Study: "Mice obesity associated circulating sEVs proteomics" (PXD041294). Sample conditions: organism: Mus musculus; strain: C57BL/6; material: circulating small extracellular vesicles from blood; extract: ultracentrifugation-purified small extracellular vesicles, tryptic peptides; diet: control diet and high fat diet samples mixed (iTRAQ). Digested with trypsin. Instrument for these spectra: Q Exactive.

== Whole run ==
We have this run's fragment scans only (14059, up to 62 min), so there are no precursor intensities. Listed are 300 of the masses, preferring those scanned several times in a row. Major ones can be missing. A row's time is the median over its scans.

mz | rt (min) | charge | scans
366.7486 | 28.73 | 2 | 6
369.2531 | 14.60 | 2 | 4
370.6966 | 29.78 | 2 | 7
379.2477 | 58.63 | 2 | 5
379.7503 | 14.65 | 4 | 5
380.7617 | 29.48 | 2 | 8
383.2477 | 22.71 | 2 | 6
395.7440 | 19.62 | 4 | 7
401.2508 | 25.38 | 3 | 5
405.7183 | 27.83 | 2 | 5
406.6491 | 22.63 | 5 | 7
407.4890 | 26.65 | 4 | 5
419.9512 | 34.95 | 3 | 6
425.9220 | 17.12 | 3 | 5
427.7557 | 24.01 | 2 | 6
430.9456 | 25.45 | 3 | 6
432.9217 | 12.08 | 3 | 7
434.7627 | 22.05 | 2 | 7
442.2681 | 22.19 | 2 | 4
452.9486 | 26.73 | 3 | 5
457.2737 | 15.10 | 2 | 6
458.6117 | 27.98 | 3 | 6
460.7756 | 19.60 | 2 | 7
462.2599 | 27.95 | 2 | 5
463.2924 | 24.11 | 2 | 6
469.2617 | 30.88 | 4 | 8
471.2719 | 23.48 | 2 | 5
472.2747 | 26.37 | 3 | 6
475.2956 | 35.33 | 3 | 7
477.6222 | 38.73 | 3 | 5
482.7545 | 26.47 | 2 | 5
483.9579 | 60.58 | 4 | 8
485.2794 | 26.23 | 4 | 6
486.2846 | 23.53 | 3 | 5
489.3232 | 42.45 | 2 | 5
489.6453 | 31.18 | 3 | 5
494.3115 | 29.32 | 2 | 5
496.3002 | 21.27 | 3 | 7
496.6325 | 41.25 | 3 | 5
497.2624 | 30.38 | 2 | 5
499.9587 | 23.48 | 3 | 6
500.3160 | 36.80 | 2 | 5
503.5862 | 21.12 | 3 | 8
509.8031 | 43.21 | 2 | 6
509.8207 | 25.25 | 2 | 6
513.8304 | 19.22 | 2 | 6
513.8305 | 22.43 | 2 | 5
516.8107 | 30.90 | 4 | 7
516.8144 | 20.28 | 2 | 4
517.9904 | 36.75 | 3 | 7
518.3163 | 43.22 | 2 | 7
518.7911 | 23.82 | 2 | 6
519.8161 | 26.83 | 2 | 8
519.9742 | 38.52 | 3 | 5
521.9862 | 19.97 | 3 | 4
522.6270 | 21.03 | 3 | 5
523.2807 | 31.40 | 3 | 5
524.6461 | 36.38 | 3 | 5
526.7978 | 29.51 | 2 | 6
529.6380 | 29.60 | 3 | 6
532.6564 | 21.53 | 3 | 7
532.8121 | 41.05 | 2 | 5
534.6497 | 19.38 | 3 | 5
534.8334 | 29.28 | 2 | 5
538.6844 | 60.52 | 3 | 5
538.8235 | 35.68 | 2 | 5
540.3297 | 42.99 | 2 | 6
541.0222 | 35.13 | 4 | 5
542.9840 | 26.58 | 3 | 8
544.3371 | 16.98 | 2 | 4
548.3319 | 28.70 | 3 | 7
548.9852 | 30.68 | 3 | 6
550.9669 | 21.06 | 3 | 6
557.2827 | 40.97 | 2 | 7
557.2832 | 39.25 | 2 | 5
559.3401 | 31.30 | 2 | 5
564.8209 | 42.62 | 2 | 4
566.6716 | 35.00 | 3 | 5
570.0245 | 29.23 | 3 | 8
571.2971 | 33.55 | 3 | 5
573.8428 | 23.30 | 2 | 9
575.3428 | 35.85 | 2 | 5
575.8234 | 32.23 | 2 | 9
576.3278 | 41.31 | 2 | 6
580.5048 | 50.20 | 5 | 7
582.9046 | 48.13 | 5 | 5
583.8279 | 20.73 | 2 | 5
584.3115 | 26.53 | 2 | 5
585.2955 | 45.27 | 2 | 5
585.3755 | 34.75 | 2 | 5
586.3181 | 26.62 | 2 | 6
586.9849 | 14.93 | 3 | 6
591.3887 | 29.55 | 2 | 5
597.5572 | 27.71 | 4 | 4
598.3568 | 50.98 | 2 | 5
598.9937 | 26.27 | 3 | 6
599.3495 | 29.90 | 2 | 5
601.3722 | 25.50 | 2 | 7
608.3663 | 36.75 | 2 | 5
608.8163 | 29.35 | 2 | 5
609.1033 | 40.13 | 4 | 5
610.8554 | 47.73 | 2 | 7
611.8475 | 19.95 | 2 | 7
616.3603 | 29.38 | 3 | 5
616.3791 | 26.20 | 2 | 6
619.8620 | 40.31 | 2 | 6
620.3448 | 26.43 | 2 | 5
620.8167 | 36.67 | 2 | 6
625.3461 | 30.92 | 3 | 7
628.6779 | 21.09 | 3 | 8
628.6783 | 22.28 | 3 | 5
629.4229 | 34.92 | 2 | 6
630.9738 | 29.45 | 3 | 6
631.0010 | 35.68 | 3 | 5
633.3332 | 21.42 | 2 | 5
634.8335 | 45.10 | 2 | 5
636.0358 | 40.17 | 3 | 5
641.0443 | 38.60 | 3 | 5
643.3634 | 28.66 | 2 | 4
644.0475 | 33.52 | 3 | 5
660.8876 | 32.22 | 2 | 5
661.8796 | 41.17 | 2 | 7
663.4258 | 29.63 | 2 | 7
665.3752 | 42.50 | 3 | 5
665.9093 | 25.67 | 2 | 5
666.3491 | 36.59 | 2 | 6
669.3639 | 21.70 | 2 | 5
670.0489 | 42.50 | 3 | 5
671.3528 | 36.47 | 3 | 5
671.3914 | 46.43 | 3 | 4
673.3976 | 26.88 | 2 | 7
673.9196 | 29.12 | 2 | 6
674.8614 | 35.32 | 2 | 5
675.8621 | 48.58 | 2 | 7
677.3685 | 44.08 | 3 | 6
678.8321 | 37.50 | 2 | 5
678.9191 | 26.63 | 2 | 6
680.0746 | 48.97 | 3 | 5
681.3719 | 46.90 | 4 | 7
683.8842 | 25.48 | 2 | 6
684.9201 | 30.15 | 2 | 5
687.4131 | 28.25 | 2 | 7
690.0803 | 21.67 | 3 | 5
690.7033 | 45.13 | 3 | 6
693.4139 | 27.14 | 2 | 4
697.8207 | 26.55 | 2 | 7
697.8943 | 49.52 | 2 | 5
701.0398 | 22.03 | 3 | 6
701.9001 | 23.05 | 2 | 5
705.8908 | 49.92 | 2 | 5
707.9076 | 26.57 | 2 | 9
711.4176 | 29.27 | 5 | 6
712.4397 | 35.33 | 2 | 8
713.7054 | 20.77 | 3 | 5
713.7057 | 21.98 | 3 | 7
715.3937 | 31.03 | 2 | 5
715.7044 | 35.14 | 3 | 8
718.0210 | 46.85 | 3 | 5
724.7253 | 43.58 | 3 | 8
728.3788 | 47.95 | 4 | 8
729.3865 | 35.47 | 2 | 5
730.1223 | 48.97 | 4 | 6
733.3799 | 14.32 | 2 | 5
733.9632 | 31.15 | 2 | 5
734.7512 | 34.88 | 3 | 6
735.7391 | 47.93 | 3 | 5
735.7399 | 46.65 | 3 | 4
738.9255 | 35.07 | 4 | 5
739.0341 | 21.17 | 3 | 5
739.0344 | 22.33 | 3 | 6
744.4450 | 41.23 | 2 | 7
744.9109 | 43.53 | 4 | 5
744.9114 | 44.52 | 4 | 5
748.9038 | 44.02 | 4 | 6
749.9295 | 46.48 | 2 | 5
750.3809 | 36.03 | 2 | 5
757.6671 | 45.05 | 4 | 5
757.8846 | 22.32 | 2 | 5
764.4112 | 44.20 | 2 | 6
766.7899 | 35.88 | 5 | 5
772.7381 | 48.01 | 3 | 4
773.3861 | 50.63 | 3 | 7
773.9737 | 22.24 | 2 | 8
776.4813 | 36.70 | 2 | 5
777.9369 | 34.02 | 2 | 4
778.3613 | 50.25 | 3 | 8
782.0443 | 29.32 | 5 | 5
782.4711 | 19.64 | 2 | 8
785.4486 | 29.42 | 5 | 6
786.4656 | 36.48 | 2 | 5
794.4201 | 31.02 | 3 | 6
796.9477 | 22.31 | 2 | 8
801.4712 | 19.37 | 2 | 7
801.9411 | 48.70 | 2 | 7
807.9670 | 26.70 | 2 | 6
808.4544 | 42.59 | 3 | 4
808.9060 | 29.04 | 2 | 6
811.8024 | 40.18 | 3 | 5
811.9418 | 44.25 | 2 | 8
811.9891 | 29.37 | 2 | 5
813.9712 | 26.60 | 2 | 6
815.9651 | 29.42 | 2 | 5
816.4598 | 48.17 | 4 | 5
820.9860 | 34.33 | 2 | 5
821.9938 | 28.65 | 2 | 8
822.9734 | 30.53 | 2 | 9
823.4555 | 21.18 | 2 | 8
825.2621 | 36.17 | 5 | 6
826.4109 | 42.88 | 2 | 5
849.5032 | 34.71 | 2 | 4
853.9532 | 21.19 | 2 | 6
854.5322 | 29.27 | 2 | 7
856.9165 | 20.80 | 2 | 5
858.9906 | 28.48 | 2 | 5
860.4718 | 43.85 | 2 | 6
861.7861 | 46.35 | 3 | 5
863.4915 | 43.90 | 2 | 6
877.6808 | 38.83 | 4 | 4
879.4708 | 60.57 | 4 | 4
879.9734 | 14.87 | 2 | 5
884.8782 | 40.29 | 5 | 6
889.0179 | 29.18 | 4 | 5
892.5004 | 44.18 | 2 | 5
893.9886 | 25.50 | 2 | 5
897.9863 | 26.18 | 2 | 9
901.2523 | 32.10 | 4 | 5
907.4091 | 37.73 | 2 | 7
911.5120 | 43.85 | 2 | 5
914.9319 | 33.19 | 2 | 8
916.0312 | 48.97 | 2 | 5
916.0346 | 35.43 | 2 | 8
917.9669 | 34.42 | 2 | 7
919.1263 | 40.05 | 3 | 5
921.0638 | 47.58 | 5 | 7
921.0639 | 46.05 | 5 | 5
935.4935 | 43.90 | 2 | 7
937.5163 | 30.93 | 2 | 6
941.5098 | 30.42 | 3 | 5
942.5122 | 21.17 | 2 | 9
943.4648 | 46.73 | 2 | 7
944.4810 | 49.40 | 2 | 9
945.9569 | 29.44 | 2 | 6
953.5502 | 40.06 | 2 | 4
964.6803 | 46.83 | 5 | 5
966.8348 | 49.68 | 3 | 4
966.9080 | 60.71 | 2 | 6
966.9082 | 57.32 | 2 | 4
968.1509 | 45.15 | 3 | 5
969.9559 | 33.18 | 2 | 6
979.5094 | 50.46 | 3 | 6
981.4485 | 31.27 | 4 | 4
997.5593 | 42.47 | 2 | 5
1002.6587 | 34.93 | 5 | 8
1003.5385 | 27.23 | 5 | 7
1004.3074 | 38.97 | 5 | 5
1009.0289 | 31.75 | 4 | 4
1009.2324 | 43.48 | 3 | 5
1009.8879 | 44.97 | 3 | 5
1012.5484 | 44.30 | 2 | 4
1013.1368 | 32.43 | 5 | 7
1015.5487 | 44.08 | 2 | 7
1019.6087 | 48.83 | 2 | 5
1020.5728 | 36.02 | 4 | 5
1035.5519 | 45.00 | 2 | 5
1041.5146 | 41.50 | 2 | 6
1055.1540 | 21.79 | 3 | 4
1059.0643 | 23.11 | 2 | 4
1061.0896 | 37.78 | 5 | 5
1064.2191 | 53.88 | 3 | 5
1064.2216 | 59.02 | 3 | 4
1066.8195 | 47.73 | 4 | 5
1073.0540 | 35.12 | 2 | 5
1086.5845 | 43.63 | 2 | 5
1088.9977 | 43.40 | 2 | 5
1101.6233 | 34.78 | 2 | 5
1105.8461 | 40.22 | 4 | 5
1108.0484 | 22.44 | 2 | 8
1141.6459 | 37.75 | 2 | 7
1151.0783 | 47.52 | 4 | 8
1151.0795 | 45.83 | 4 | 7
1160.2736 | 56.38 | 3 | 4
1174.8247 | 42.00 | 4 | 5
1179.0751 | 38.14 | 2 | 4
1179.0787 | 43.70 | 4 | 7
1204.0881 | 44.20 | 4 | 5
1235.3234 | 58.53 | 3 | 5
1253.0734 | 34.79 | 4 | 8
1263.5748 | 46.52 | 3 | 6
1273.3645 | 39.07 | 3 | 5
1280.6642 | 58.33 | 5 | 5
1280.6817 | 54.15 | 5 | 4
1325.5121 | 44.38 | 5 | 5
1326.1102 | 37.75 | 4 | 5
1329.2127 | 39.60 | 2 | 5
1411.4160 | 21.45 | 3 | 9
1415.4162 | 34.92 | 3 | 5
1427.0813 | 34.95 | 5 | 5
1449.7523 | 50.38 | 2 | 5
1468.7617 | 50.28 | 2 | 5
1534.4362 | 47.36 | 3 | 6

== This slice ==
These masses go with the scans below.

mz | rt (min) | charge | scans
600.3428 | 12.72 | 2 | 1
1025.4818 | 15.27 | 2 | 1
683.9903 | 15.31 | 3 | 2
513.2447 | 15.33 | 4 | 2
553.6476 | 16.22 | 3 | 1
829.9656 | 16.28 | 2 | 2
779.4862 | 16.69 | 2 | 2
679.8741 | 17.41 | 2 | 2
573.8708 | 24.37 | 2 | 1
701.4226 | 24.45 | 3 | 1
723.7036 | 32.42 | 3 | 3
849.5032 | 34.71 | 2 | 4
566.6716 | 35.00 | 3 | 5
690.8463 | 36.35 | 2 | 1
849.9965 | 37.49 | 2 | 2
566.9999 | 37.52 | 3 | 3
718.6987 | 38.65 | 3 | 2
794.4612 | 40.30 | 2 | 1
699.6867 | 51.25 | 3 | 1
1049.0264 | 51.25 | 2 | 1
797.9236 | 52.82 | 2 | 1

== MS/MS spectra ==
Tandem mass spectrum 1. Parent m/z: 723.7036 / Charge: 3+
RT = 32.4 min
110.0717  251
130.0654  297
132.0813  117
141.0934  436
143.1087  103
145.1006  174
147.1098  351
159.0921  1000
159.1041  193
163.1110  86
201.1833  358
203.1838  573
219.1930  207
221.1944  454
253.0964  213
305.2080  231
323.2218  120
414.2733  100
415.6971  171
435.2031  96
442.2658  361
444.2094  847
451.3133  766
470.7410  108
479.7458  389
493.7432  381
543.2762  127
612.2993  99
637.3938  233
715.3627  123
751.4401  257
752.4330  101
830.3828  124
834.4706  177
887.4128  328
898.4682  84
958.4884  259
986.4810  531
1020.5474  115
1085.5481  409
Peaks accounted for:
y(1): 451.3133
y(2): 637.3938
y(3): 751.4401
y(4): 898.4682
b(1): 442.2658
b(4): 715.3627
b(5): 830.3828
b(5)^2+: 415.6971
b(6): 887.4128
b(6)^2+: 444.2094
b(7): 986.4810
b(7)^2+: 493.7432
b(8): 1085.5481
b(8)^2+: 543.2762
y(4)-64: 834.4706
y(5)-64: 1020.5474
b(6)-18^2+: 435.2031
a(1): 414.2733
a(7): 958.4884
H immonium: 110.0717
W immonium: 159.0921
cleaved tag: 305.2080
Rank 1: (itraq8)-HGTDDGVVWM(ox)NWK(itraq8), 0.99

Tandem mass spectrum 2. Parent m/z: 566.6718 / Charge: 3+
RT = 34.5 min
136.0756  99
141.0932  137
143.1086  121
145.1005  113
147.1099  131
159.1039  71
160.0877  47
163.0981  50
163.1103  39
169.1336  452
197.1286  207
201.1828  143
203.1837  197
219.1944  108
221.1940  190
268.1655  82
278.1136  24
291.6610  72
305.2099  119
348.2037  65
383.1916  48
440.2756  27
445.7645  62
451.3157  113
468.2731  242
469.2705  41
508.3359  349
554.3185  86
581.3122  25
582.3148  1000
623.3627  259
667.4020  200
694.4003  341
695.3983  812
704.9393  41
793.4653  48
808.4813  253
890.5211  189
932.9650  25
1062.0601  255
Peaks accounted for:
y(1): 451.3157
y(2): 508.3359
y(3): 623.3627
y(4): 694.4003
y(5): 793.4653
y(6): 890.5211
y(6)^2+: 445.7645
b(1): 468.2731
b(2): 582.3148
b(3): 695.3983
b(4): 808.4813
a(1): 440.2756
a(2): 554.3185
a(3): 667.4020
internal-PV-28: 169.1336
internal-PV: 197.1286
internal-PVA: 268.1655
internal-PVAD: 383.1916
Y immonium: 136.0756
cleaved tag: 305.2099
Rank 1: (itraq8)-YNILPVADGK(itraq8), 0.99

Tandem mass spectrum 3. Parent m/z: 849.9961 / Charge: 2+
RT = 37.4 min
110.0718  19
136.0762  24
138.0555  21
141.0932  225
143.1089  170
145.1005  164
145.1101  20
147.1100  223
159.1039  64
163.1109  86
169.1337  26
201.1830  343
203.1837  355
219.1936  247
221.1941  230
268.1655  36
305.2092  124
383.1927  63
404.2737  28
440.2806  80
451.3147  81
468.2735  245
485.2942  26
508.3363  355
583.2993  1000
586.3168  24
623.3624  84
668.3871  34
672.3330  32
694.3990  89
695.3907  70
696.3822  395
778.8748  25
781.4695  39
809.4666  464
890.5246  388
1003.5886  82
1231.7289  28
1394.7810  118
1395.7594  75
Against scan 2, this peptide measures about 0.98 Da heavier. Shared peaks include scan 2's b(1), y(1), y(2), y(3), y(4) and y(6). Shifted by that mass: scan 2's b(2) to 583.2993, b(3) to 696.3822, b(4) to 809.4666.
Peaks accounted for:
y(1): 451.3147
y(2): 508.3363
y(3): 623.3624
y(4): 694.3990
y(6): 890.5246
b(1): 468.2735
b(2): 583.2993
b(3): 696.3822
b(4): 809.4666
a(1): 440.2806
a(3): 668.3871
a(4): 781.4695
internal-PVA: 268.1655
internal-PVAD: 383.1927
Y immonium: 136.0762
cleaved tag: 305.2092
Rank 1: (itraq8)-YN(deam)ILPVADGK(itraq8), 0.99

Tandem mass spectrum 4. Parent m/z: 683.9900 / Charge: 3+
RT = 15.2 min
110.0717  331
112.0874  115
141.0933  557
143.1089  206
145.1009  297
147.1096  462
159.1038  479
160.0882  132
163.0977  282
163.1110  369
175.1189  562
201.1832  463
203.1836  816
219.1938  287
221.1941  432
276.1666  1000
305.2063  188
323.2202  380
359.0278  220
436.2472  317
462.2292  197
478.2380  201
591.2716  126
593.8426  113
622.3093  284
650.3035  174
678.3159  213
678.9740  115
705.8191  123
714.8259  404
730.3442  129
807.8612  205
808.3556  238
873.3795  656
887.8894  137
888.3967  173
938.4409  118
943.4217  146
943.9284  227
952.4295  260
Peaks accounted for:
y(1): 175.1189
y(2): 276.1666
y(4): 462.2292
y(5): 591.2716
y(8)^2+: 478.2380
y(12)^2+: 650.3035
y(13)^2+: 714.8259
y(15)^2+: 807.8612
b(1): 436.2472
b(3): 622.3093
b(11)^2+: 730.3442
b(14)^2+: 887.8894
y(13)-18^2+: 705.8191
parent-17^3+: 678.3159
H immonium: 110.0717
R-17 immonium: 112.0874
y(15)^2+ isotope: 808.3556
b(14)^2+ isotope: 888.3967
Rank 1: (itraq8)-MADEAGSEAHREGETR, 0.99

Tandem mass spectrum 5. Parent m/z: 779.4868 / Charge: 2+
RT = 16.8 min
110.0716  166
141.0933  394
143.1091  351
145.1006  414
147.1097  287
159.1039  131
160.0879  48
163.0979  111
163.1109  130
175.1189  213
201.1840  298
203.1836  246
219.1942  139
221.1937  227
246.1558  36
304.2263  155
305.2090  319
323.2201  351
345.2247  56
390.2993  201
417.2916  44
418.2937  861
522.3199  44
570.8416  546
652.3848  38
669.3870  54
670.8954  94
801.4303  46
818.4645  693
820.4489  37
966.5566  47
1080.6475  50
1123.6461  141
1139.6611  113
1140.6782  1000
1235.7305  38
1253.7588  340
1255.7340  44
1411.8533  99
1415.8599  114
Peaks accounted for: no ion series assigned
Rank 1: none found

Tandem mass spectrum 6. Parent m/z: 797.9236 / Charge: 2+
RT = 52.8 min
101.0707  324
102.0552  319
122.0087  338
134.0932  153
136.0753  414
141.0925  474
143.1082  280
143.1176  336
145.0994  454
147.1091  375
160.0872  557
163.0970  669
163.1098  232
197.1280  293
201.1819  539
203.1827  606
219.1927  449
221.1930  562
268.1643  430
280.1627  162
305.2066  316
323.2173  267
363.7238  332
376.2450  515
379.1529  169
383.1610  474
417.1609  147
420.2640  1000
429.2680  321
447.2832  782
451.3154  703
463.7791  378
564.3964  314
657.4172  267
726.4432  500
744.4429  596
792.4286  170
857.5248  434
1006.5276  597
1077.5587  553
Peaks accounted for:
b(1): 376.2450
b(2): 447.2832
b(4): 657.4172
b(5): 744.4429
b(6): 857.5248
b(7): 1006.5276
b(8): 1077.5587
b(2)-18: 429.2680
b(5)-18: 726.4432
cleaved tag: 305.2066
Rank 1: [+304.2054]-AAPLSLC[+45.9877]ALTAVD, 0.80

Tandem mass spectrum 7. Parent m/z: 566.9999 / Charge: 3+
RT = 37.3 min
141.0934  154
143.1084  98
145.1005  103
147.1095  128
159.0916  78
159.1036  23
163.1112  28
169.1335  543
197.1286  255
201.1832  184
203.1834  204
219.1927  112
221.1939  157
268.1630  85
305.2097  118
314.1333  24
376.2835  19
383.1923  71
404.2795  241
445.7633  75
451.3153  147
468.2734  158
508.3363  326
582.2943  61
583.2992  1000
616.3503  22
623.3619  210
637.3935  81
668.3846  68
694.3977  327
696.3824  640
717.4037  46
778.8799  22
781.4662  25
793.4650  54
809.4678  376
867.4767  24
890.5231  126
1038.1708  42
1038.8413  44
The same neutral mass as scan 3, in a different charge state and at about the same time. The peaks in common include that scan's b(2), b(3), b(4), y(1), y(2), y(3), y(4) and y(6).
Peaks accounted for:
y(1): 451.3153
y(2): 508.3363
y(3): 623.3619
y(4): 694.3977
y(5): 793.4650
y(6): 890.5231
y(6)^2+: 445.7633
b(1): 468.2734
b(2): 583.2992
b(3): 696.3824
b(4): 809.4678
a(3): 668.3846
a(4): 781.4662
internal-PV-28: 169.1335
internal-PV: 197.1286
internal-PVA: 268.1630
internal-PVAD: 383.1923
cleaved tag: 305.2097
Rank 1: (itraq8)-YN(deam)ILPVADGK(itraq8), 0.99

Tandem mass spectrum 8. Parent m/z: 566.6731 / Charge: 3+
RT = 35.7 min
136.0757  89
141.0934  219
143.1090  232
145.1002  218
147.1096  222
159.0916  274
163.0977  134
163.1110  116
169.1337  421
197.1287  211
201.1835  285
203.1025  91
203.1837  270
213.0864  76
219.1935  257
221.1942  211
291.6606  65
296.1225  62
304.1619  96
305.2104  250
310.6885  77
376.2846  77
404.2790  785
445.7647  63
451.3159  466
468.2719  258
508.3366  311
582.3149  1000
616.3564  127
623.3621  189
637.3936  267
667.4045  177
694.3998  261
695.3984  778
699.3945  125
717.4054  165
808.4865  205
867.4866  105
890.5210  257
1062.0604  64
The same precursor as scan 2. Recurring here: scan 2's b(3), b(4), y(1), y(2), y(3), y(4), y(6) and y(6)^2+.
Peaks accounted for:
y(1): 451.3159
y(2): 508.3366
y(3): 623.3621
y(4): 694.3998
y(6): 890.5210
y(6)^2+: 445.7647
b(1): 468.2719
b(2): 582.3149
b(3): 695.3984
b(4): 808.4865
a(3): 667.4045
internal-PV-28: 169.1337
internal-PV: 197.1287
Y immonium: 136.0757
cleaved tag: 305.2104
Rank 1: (itraq8)-YNILPVADGK(itraq8), 0.99

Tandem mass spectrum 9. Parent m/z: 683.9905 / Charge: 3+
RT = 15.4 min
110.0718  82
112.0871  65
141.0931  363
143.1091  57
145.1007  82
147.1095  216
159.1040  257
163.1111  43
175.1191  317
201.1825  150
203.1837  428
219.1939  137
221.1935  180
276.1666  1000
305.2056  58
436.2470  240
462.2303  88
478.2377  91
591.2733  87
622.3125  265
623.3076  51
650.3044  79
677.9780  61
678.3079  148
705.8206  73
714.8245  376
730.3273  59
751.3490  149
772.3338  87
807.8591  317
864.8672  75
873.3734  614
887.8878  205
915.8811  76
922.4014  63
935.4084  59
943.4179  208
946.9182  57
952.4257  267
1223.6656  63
The same precursor as scan 4 and at about the same time. The peaks in common include that scan's y(1), y(2), y(4), y(5), y(8)^2+, y(12)^2+, y(13)^2+ and y(15)^2+.
Peaks accounted for:
y(1): 175.1191
y(2): 276.1666
y(4): 462.2303
y(5): 591.2733
y(8)^2+: 478.2377
y(12)^2+: 650.3044
y(13)^2+: 714.8245
y(14)^2+: 772.3338
y(15)^2+: 807.8591
b(1): 436.2470
b(3): 622.3125
b(4): 751.3490
b(14)^2+: 887.8878
y(13)-18^2+: 705.8206
parent-18^3+: 677.9780
parent-17^3+: 678.3079
H immonium: 110.0718
R-17 immonium: 112.0871
Rank 1: (itraq8)-MADEAGSEAHREGETR, 0.99

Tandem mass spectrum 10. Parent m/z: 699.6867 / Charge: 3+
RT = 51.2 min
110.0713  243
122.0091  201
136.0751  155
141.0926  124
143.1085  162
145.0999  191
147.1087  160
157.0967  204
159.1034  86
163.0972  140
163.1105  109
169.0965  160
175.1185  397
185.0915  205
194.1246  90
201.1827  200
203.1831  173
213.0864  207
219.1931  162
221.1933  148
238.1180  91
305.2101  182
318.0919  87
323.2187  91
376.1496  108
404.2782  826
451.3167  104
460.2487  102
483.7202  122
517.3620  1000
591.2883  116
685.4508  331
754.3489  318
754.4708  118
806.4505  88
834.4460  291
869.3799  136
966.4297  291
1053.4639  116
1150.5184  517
Peaks accounted for:
y(1): 175.1185
y(4): 460.2487
y(5): 591.2883
y(6): 754.3489
y(7): 869.3799
y(8): 966.4297
y(8)^2+: 483.7202
y(9): 1053.4639
y(10): 1150.5184
b(1): 404.2782
b(2): 517.3620
b(4): 685.4508
b(5): 834.4460
a(5): 806.4505
internal-PS-28: 157.0967
internal-PA: 169.0965
internal-PS: 185.0915
internal-PN[+0.9840]: 213.0864
internal-PAC[+45.9877]: 318.0919
internal-PN[+0.9840]Y: 376.1496
Y immonium: 136.0751
cleaved tag: 305.2101
Rank 1: [+304.2054]-VIPAC[+45.9877]LPSPN[+0.9840]YMVADR, 0.90

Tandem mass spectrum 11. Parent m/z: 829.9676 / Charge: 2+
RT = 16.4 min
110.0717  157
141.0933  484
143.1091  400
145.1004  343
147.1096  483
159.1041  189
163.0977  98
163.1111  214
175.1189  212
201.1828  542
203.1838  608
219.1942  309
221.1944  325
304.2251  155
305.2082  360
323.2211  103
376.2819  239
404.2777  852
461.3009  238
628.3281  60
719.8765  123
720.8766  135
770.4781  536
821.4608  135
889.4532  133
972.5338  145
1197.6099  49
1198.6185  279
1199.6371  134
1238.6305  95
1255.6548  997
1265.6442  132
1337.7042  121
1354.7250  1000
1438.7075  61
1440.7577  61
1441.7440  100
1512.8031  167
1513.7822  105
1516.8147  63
Peaks accounted for:
y(1): 175.1189
y(3): 770.4781
y(5): 972.5338
y(7): 1198.6185
y(8): 1255.6548
y(8)^2+: 628.3281
b(1): 404.2777
b(2): 461.3009
b(6): 889.4532
y(8)-17: 1238.6305
a(1): 376.2819
parent-17^2+: 821.4608
cleaved tag: 305.2082
Rank 1: (itraq8)-VGPESDK(itraq8)YR, 0.99

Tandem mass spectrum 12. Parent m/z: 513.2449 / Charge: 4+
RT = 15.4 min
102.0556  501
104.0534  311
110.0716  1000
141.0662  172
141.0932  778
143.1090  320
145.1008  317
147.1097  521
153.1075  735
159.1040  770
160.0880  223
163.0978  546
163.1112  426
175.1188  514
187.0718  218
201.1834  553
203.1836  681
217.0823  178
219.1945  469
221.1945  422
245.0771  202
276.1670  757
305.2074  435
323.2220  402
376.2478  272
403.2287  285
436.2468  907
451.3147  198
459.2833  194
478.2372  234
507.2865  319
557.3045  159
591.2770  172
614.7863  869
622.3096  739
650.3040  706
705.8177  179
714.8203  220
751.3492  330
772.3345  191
Same neutral mass as scan 9, at another charge and at about the same time. The peaks in common include scan 9's b(4), y(1), y(2), y(5), y(8)^2+, y(12)^2+, y(13)^2+ and y(14)^2+.
Peaks accounted for:
y(1): 175.1188
y(2): 276.1670
y(5): 591.2770
y(8)^2+: 478.2372
y(11)^2+: 614.7863
y(12)^2+: 650.3040
y(13)^2+: 714.8203
y(14)^2+: 772.3345
b(1): 436.2468
b(2): 507.2865
b(3): 622.3096
b(4): 751.3492
y(13)-18^2+: 705.8177
internal-AD: 187.0718
internal-SE: 217.0823
internal-DE: 245.0771
E immonium: 102.0556
M immonium: 104.0534
H immonium: 110.0716
Rank 1: (itraq8)-MADEAGSEAHREGETR, 0.99

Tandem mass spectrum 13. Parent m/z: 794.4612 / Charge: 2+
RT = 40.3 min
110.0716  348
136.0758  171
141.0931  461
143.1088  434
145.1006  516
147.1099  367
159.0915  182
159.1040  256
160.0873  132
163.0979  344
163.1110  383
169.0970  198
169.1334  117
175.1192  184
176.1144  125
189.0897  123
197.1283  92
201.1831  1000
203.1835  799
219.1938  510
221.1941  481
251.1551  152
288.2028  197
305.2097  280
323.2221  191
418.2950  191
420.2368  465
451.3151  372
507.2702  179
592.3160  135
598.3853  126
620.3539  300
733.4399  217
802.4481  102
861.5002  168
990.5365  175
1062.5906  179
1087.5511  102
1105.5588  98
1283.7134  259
Peaks accounted for:
y(1): 451.3151
y(2): 598.3853
b(1): 420.2368
b(2): 507.2702
b(3): 620.3539
b(4): 733.4399
b(5): 861.5002
b(6): 990.5365
cleaved tag: 305.2097
Rank 1: (itraq8)-DSLLQEFK(itraq8), 0.99

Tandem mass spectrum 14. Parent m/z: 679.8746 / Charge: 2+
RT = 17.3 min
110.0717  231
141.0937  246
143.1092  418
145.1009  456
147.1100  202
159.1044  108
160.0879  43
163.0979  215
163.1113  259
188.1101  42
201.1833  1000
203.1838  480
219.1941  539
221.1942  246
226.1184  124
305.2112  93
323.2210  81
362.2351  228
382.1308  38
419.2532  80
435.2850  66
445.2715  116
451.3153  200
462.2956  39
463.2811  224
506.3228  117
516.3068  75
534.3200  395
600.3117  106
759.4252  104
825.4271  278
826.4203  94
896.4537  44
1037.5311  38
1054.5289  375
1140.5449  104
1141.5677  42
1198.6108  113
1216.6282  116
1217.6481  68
Peaks accounted for:
y(1): 451.3153
y(2): 600.3117
y(4): 825.4271
y(5): 896.4537
b(1): 362.2351
b(2): 463.2811
b(3): 534.3200
b(5): 759.4252
b(2)-18: 445.2715
b(3)-18: 516.3068
a(2): 435.2850
a(3): 506.3228
cleaved tag: 305.2112
Rank 1: [+304.2054]-GTAPQC[+45.9877]K[+304.2054], 0.90

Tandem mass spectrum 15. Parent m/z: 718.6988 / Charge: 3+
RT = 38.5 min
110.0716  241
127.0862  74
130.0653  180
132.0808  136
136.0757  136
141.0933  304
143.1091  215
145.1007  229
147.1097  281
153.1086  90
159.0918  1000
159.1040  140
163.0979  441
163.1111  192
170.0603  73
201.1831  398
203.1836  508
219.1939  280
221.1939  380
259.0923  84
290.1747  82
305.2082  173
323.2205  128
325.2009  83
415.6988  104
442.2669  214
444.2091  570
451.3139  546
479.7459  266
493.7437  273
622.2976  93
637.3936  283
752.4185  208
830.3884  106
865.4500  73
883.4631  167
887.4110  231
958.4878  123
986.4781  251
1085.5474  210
Against scan 1, the neutral mass is about 15.01 Da lighter. Shared peaks include scan 1's b(5)^2+, b(6), b(6)^2+, b(7), b(7)^2+, b(8), y(1) and y(2). Shifted by that mass: that scan's y(4) to 883.4631.
Peaks accounted for:
y(1): 451.3139
y(2): 637.3936
y(3): 752.4185
y(4): 883.4631
b(1): 442.2669
b(5): 830.3884
b(5)^2+: 415.6988
b(6): 887.4110
b(6)^2+: 444.2091
b(7): 986.4781
b(7)^2+: 493.7437
b(8): 1085.5474
y(4)-18: 865.4500
a(7): 958.4878
H immonium: 110.0716
W immonium: 159.0918
cleaved tag: 305.2082
Rank 1: (itraq8)-HGTDDGVVWMN(deam)WK(itraq8), 0.99

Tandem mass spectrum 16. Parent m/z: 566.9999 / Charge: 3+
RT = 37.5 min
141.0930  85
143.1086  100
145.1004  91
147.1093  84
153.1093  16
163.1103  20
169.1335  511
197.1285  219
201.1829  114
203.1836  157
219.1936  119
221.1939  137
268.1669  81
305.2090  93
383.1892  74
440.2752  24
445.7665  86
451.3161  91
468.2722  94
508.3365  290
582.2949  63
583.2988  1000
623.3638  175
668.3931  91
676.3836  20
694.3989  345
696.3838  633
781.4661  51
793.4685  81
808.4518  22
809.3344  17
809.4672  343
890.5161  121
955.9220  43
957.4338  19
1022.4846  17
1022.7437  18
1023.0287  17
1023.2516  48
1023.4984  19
The same precursor as scan 7 and at about the same time. The peaks in common include that scan's b(4), y(1), y(2), y(3), y(4), y(5), y(6) and y(6)^2+.
Peaks accounted for:
y(1): 451.3161
y(2): 508.3365
y(3): 623.3638
y(4): 694.3989
y(5): 793.4685
y(6): 890.5161
y(6)^2+: 445.7665
b(1): 468.2722
b(2): 583.2988
b(3): 696.3838
b(4): 809.4672
y(4)-18: 676.3836
a(1): 440.2752
a(3): 668.3931
internal-PV-28: 169.1335
internal-PV: 197.1285
internal-PVAD: 383.1892
cleaved tag: 305.2090
Rank 1: (itraq8)-YN(deam)ILPVADGK(itraq8), 0.99

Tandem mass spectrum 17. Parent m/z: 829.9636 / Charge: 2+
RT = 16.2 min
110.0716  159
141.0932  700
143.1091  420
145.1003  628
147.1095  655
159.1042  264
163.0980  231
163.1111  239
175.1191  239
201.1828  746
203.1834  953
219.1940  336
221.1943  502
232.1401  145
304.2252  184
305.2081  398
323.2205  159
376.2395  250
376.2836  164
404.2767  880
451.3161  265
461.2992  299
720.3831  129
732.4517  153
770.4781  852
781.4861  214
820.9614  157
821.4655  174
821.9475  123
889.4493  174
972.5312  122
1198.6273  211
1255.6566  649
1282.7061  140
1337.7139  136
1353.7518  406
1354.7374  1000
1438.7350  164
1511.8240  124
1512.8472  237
The same precursor as scan 11 and at about the same time. Shared peaks include scan 11's b(1), b(2), b(6), y(1), y(3), y(5), y(7) and y(8).
Peaks accounted for:
y(1): 175.1191
y(3): 770.4781
y(5): 972.5312
y(7): 1198.6273
y(8): 1255.6566
b(1): 404.2767
b(2): 461.2992
b(6): 889.4493
a(1): 376.2836
parent-18^2+: 820.9614
cleaved tag: 305.2081
parent-18^2+ isotope: 821.4655
Rank 1: (itraq8)-VGPESDK(itraq8)YR, 0.99

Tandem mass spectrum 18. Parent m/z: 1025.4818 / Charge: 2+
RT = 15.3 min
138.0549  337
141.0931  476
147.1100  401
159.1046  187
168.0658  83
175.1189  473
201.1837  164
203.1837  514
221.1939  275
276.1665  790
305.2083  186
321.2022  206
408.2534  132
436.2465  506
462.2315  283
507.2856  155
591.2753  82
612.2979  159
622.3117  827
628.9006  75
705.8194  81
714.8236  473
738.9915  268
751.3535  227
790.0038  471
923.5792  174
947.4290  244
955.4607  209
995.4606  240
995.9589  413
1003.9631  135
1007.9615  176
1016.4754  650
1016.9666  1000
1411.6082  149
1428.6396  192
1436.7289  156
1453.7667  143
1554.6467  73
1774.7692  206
The same neutral mass as scan 9, at another charge and at about the same time. Shared peaks include that scan's b(1), b(3), b(4), y(1), y(2), y(4), y(5) and y(13)^2+.
Peaks accounted for:
y(1): 175.1189
y(2): 276.1665
y(4): 462.2315
y(5): 591.2753
y(8): 955.4607
y(13): 1428.6396
y(13)^2+: 714.8236
b(1): 436.2465
b(2): 507.2856
b(3): 622.3117
b(4): 751.3535
b(14): 1774.7692
y(13)-17: 1411.6082
y(13)-18^2+: 705.8194
a(1): 408.2534
parent-18^2+: 1016.4754
parent-17^2+: 1016.9666
cleaved tag: 305.2083
Rank 1: (itraq8)-MADEAGSEAHREGETR, 0.99

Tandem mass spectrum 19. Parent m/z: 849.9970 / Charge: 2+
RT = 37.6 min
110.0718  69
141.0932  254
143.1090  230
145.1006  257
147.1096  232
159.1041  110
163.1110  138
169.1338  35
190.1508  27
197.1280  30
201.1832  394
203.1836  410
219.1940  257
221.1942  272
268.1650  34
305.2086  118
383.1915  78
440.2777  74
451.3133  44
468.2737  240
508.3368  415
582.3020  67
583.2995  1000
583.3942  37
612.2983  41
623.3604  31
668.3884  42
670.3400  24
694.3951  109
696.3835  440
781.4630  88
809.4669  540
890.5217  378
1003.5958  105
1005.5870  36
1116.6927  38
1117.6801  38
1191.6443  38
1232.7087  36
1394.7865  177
The same neutral mass as scan 7, in a different charge state and at about the same time. Shared peaks include scan 7's b(2), b(3), b(4), y(1), y(2), y(3), y(4) and y(6).
Peaks accounted for:
y(1): 451.3133
y(2): 508.3368
y(3): 623.3604
y(4): 694.3951
y(6): 890.5217
y(7): 1003.5958
y(8): 1116.6927
b(1): 468.2737
b(2): 583.2995
b(3): 696.3835
b(4): 809.4669
b(6): 1005.5870
b(8): 1191.6443
a(1): 440.2777
a(3): 668.3884
internal-PV-28: 169.1338
internal-PV: 197.1280
internal-PVA: 268.1650
internal-PVAD: 383.1915
cleaved tag: 305.2086
Rank 1: (itraq8)-YN(deam)ILPVADGK(itraq8), 0.99

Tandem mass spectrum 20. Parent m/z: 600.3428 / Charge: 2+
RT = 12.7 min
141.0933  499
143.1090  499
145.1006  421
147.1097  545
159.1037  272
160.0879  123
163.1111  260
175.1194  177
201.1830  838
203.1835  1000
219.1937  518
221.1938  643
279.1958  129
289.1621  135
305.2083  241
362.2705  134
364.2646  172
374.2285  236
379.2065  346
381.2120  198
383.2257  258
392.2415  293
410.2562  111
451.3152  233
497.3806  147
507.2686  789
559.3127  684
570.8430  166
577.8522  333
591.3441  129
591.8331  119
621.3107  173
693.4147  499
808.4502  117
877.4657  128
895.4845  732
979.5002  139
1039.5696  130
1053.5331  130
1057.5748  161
Peaks accounted for:
y(1): 451.3152
y(5): 693.4147
b(1): 392.2415
b(2): 507.2686
parent-17^2+: 591.8331
cleaved tag: 305.2083
Rank 1: (itraq8)-SDAGGGK(itraq8), 0.95

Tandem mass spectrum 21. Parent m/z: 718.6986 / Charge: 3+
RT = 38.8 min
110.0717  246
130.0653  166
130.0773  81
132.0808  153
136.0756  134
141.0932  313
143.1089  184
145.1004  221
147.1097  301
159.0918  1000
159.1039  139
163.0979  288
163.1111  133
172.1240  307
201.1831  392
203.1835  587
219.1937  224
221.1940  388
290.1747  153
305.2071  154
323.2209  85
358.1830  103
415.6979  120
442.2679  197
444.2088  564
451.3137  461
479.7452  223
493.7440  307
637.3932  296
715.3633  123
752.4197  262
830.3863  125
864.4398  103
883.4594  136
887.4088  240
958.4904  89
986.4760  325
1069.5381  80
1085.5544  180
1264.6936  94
The same precursor as scan 15 and at about the same time. The peaks in common include scan 15's b(6)^2+, b(7), b(7)^2+, b(8), y(1), y(2), y(3) and y(4).
Peaks accounted for:
y(1): 451.3137
y(2): 637.3932
y(3): 752.4197
y(4): 883.4594
y(5): 1069.5381
b(1): 442.2679
b(4): 715.3633
b(4)^2+: 358.1830
b(5): 830.3863
b(5)^2+: 415.6979
b(6): 887.4088
b(6)^2+: 444.2088
b(7): 986.4760
b(7)^2+: 493.7440
b(8): 1085.5544
H immonium: 110.0717
W immonium: 159.0918
Rank 1: (itraq8)-HGTDDGVVWMN(deam)WK(itraq8), 0.99

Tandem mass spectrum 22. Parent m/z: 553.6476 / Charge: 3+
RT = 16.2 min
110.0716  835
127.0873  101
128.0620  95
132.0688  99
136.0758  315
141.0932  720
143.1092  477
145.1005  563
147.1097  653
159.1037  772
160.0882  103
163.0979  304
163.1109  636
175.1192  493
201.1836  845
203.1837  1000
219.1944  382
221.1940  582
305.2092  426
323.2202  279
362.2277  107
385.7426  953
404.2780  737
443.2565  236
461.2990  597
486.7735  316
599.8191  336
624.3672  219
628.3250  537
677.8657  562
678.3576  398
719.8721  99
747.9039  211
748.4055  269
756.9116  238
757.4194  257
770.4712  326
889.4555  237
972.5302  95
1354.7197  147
Same neutral mass as scan 11, at another charge and at about the same time. The peaks in common include scan 11's b(1), b(2), b(6), y(1), y(3), y(5) and y(8)^2+.
Peaks accounted for:
y(1): 175.1192
y(3): 770.4712
y(3)^2+: 385.7426
y(4)^2+: 443.2565
y(5): 972.5302
y(5)^2+: 486.7735
y(7)^2+: 599.8191
y(8)^2+: 628.3250
b(1): 404.2780
b(2): 461.2990
b(6): 889.4555
Y immonium: 136.0758
cleaved tag: 305.2092
Rank 1: (itraq8)-VGPESDK(itraq8)YR, 0.99

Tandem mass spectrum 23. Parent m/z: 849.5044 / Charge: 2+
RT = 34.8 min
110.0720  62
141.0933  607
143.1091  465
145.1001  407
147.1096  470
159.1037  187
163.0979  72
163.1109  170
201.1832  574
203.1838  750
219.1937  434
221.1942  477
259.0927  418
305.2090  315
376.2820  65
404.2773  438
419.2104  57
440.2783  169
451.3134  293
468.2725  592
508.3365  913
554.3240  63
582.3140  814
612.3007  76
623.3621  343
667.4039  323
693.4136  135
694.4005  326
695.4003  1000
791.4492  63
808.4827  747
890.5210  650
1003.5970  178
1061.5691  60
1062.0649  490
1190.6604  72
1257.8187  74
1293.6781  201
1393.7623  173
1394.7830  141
Same neutral mass as scan 2, in a different charge state and at about the same time. The peaks in common include scan 2's b(2), b(3), b(4), y(1), y(2), y(3), y(4) and y(6).
Peaks accounted for:
y(1): 451.3134
y(2): 508.3365
y(3): 623.3621
y(4): 694.4005
y(6): 890.5210
y(7): 1003.5970
b(1): 468.2725
b(2): 582.3140
b(3): 695.4003
b(4): 808.4827
b(8): 1190.6604
b(4)-17: 791.4492
a(1): 440.2783
a(2): 554.3240
a(3): 667.4039
cleaved tag: 305.2090
Rank 1: (itraq8)-YNILPVADGK(itraq8), 0.99

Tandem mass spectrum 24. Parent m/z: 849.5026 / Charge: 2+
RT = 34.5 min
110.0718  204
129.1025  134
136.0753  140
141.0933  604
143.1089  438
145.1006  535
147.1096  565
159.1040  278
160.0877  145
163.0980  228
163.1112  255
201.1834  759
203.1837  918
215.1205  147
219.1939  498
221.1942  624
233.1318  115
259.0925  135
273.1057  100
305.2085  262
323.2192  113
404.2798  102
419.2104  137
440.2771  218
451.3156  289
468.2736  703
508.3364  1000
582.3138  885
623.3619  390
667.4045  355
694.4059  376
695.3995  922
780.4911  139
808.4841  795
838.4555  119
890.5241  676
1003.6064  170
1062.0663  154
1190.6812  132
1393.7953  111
The same neutral mass as scan 2, in a different charge state and at about the same time. Recurring here: that scan's b(2), b(3), b(4), y(1), y(2), y(3), y(4) and y(6).
Peaks accounted for:
y(1): 451.3156
y(2): 508.3364
y(3): 623.3619
y(4): 694.4059
y(6): 890.5241
y(7): 1003.6064
b(1): 468.2736
b(2): 582.3138
b(3): 695.3995
b(4): 808.4841
b(8): 1190.6812
a(1): 440.2771
a(3): 667.4045
a(4): 780.4911
Y immonium: 136.0753
cleaved tag: 305.2085
Rank 1: (itraq8)-YNILPVADGK(itraq8), 0.99

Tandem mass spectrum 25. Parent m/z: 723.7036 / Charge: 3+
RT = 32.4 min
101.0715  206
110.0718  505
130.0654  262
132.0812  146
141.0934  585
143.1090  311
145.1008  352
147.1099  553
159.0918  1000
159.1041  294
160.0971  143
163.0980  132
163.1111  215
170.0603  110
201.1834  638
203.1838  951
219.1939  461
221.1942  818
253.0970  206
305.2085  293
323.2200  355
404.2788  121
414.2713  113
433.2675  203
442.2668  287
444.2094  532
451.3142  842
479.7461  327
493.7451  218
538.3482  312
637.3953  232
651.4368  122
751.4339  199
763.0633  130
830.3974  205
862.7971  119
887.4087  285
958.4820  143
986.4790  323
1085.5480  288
The same precursor as scan 1 and at about the same time. The peaks in common include that scan's b(6), b(6)^2+, b(7), b(7)^2+, b(8), y(1), y(2) and y(3).
Peaks accounted for:
y(1): 451.3142
y(2): 637.3953
y(3): 751.4339
b(1): 442.2668
b(5): 830.3974
b(6): 887.4087
b(6)^2+: 444.2094
b(7): 986.4790
b(7)^2+: 493.7451
b(8): 1085.5480
a(1): 414.2713
a(7): 958.4820
H immonium: 110.0718
W immonium: 159.0918
cleaved tag: 305.2085
W immonium isotope: 160.0971
Rank 1: (itraq8)-HGTDDGVVWM(ox)NWK(itraq8), 0.98

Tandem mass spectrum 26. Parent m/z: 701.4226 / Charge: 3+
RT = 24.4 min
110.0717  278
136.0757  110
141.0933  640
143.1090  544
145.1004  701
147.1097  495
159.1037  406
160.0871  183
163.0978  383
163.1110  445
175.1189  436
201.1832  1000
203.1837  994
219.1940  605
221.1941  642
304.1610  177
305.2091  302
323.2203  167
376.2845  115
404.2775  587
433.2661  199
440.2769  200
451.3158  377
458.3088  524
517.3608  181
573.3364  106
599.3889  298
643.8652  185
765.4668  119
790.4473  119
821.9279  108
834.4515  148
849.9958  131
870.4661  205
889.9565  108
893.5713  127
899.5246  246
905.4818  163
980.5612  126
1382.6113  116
Peaks accounted for:
y(1): 451.3158
y(4): 765.4668
y(5)^2+: 599.3889
y(10)^2+: 849.9958
b(1): 404.2775
b(2): 517.3608
b(5): 790.4473
b(6): 905.4818
a(1): 376.2845
cleaved tag: 305.2091
Rank 1: (itraq8)-VLSGEDK(itraq8)SNIK(itraq8), 0.99

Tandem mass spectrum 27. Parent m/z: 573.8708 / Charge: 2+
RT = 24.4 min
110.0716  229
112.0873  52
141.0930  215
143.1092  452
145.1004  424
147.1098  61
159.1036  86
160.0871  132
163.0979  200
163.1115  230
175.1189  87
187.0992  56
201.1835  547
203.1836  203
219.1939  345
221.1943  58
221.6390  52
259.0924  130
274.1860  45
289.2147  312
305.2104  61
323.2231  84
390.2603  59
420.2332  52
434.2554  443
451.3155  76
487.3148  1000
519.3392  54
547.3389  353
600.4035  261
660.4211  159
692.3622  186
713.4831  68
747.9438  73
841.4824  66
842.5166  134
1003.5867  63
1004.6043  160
Peaks accounted for:
y(1): 175.1189
y(2): 274.1860
y(4): 487.3148
y(5): 600.4035
y(6): 713.4831
b(1): 434.2554
b(2): 547.3389
b(3): 660.4211
a(2): 519.3392
R-17 immonium: 112.0873
cleaved tag: 305.2104
Rank 1: (itraq8)-Q(deam)LLGRVR, 0.90

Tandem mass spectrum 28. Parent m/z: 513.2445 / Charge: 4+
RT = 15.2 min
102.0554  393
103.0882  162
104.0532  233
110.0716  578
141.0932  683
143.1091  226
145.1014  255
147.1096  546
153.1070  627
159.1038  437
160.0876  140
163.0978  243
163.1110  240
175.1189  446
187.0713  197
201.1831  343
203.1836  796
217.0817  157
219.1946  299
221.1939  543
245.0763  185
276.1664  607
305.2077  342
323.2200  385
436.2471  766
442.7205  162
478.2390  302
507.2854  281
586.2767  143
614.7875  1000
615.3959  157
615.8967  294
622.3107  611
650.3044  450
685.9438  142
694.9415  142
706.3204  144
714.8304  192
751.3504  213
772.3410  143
The same neutral mass as scan 18, in a different charge state and at about the same time. Shared peaks include that scan's b(2), b(3), y(1), y(2) and y(13)^2+.
Peaks accounted for:
y(1): 175.1189
y(2): 276.1664
y(7)^2+: 442.7205
y(8)^2+: 478.2390
y(10)^2+: 586.2767
y(11)^2+: 614.7875
y(12)^2+: 650.3044
y(13)^2+: 714.8304
y(14)^2+: 772.3410
b(2): 507.2854
b(3): 622.3107
y(13)-17^2+: 706.3204
internal-AD: 187.0713
internal-SE: 217.0817
internal-DE: 245.0763
E immonium: 102.0554
M immonium: 104.0532
H immonium: 110.0716
Rank 1: (itraq8)-MADEAGSEAHREGETR, 0.99

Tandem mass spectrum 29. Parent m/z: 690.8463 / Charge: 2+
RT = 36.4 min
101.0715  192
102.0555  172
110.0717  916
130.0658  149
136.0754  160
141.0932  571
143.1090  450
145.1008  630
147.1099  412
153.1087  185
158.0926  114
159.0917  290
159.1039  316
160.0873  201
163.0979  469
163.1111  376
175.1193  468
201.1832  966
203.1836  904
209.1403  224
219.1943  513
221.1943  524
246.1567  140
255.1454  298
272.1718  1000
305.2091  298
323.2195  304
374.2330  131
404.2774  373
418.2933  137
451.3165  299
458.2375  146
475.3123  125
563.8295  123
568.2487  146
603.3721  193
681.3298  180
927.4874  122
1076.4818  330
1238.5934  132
Peaks accounted for:
y(1): 175.1193
y(2): 272.1718
y(4): 458.2375
y(8): 927.4874
b(2): 568.2487
b(3): 681.3298
y(1)-17: 158.0926
y(2)-17: 255.1454
E immonium: 102.0555
Rank 1: [+304.2054]-C[+45.9877]NILEGEPR, 0.90

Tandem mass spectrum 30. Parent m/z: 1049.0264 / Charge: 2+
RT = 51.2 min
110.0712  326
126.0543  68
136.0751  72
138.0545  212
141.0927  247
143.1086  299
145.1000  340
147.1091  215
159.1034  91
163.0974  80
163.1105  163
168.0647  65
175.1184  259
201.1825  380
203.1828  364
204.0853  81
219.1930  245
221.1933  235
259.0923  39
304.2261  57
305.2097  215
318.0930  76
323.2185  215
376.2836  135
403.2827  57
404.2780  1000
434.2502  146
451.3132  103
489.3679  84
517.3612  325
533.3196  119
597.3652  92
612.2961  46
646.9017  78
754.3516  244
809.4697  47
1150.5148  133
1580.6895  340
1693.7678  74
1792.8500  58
Same neutral mass as scan 10, in a different charge state and at about the same time. Recurring here: that scan's b(1), b(2), y(1), y(6) and y(10).
Peaks accounted for:
y(1): 175.1184
y(6): 754.3516
y(10): 1150.5148
y(14): 1580.6895
y(15): 1693.7678
b(1): 404.2780
b(2): 517.3612
a(1): 376.2836
a(2): 489.3679
internal-PAC[+45.9877]: 318.0930
Y immonium: 136.0751
cleaved tag: 305.2097
Rank 1: [+304.2054]-VIPAC[+45.9877]LPSPN[+0.9840]YMVADR, 0.75

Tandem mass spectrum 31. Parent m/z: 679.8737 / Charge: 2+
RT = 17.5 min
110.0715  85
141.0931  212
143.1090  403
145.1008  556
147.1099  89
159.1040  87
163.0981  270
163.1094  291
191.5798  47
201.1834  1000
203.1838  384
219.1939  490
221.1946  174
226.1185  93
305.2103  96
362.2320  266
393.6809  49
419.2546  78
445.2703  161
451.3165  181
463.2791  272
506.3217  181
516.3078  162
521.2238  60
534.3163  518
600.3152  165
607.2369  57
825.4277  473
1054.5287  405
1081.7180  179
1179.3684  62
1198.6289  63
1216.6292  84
Same precursor as scan 14 and at about the same time. Shared peaks include scan 14's b(1), b(2), b(3), y(1), y(2) and y(4).
Peaks accounted for:
y(1): 451.3165
y(2): 600.3152
y(4): 825.4277
b(1): 362.2320
b(2): 463.2791
b(3): 534.3163
b(2)-18: 445.2703
b(3)-18: 516.3078
a(3): 506.3217
cleaved tag: 305.2103
Rank 1: [+304.2054]-GTAPQC[+45.9877]K[+304.2054], 0.90

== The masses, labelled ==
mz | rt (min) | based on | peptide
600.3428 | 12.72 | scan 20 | (itraq8)-SDAGGGK(itraq8)
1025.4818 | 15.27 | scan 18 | (itraq8)-MADEAGSEAHREGETR
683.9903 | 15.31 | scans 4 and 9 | (itraq8)-MADEAGSEAHREGETR
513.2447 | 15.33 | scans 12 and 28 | (itraq8)-MADEAGSEAHREGETR
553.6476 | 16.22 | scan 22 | (itraq8)-VGPESDK(itraq8)YR
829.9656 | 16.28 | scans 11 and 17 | (itraq8)-VGPESDK(itraq8)YR
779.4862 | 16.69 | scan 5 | unknown
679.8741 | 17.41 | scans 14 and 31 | [+304.2054]-GTAPQC[+45.9877]K[+304.2054]
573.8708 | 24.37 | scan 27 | (itraq8)-Q(deam)LLGRVR
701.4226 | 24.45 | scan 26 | (itraq8)-VLSGEDK(itraq8)SNIK(itraq8)
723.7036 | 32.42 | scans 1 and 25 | (itraq8)-HGTDDGVVWM(ox)NWK(itraq8)
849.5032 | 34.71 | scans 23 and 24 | (itraq8)-YNILPVADGK(itraq8)
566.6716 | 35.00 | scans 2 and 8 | (itraq8)-YNILPVADGK(itraq8)
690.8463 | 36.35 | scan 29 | [+304.2054]-C[+45.9877]NILEGEPR
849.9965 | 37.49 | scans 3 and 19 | (itraq8)-YN(deam)ILPVADGK(itraq8)
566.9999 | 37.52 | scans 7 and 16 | (itraq8)-YN(deam)ILPVADGK(itraq8)
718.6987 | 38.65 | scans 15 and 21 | (itraq8)-HGTDDGVVWMN(deam)WK(itraq8)
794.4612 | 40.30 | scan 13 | (itraq8)-DSLLQEFK(itraq8)
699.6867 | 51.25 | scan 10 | [+304.2054]-VIPAC[+45.9877]LPSPN[+0.9840]YMVADR
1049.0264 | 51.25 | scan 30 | [+304.2054]-VIPAC[+45.9877]LPSPN[+0.9840]YMVADR (uncertain)
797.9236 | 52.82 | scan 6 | [+304.2054]-AAPLSLC[+45.9877]ALTAVD (uncertain)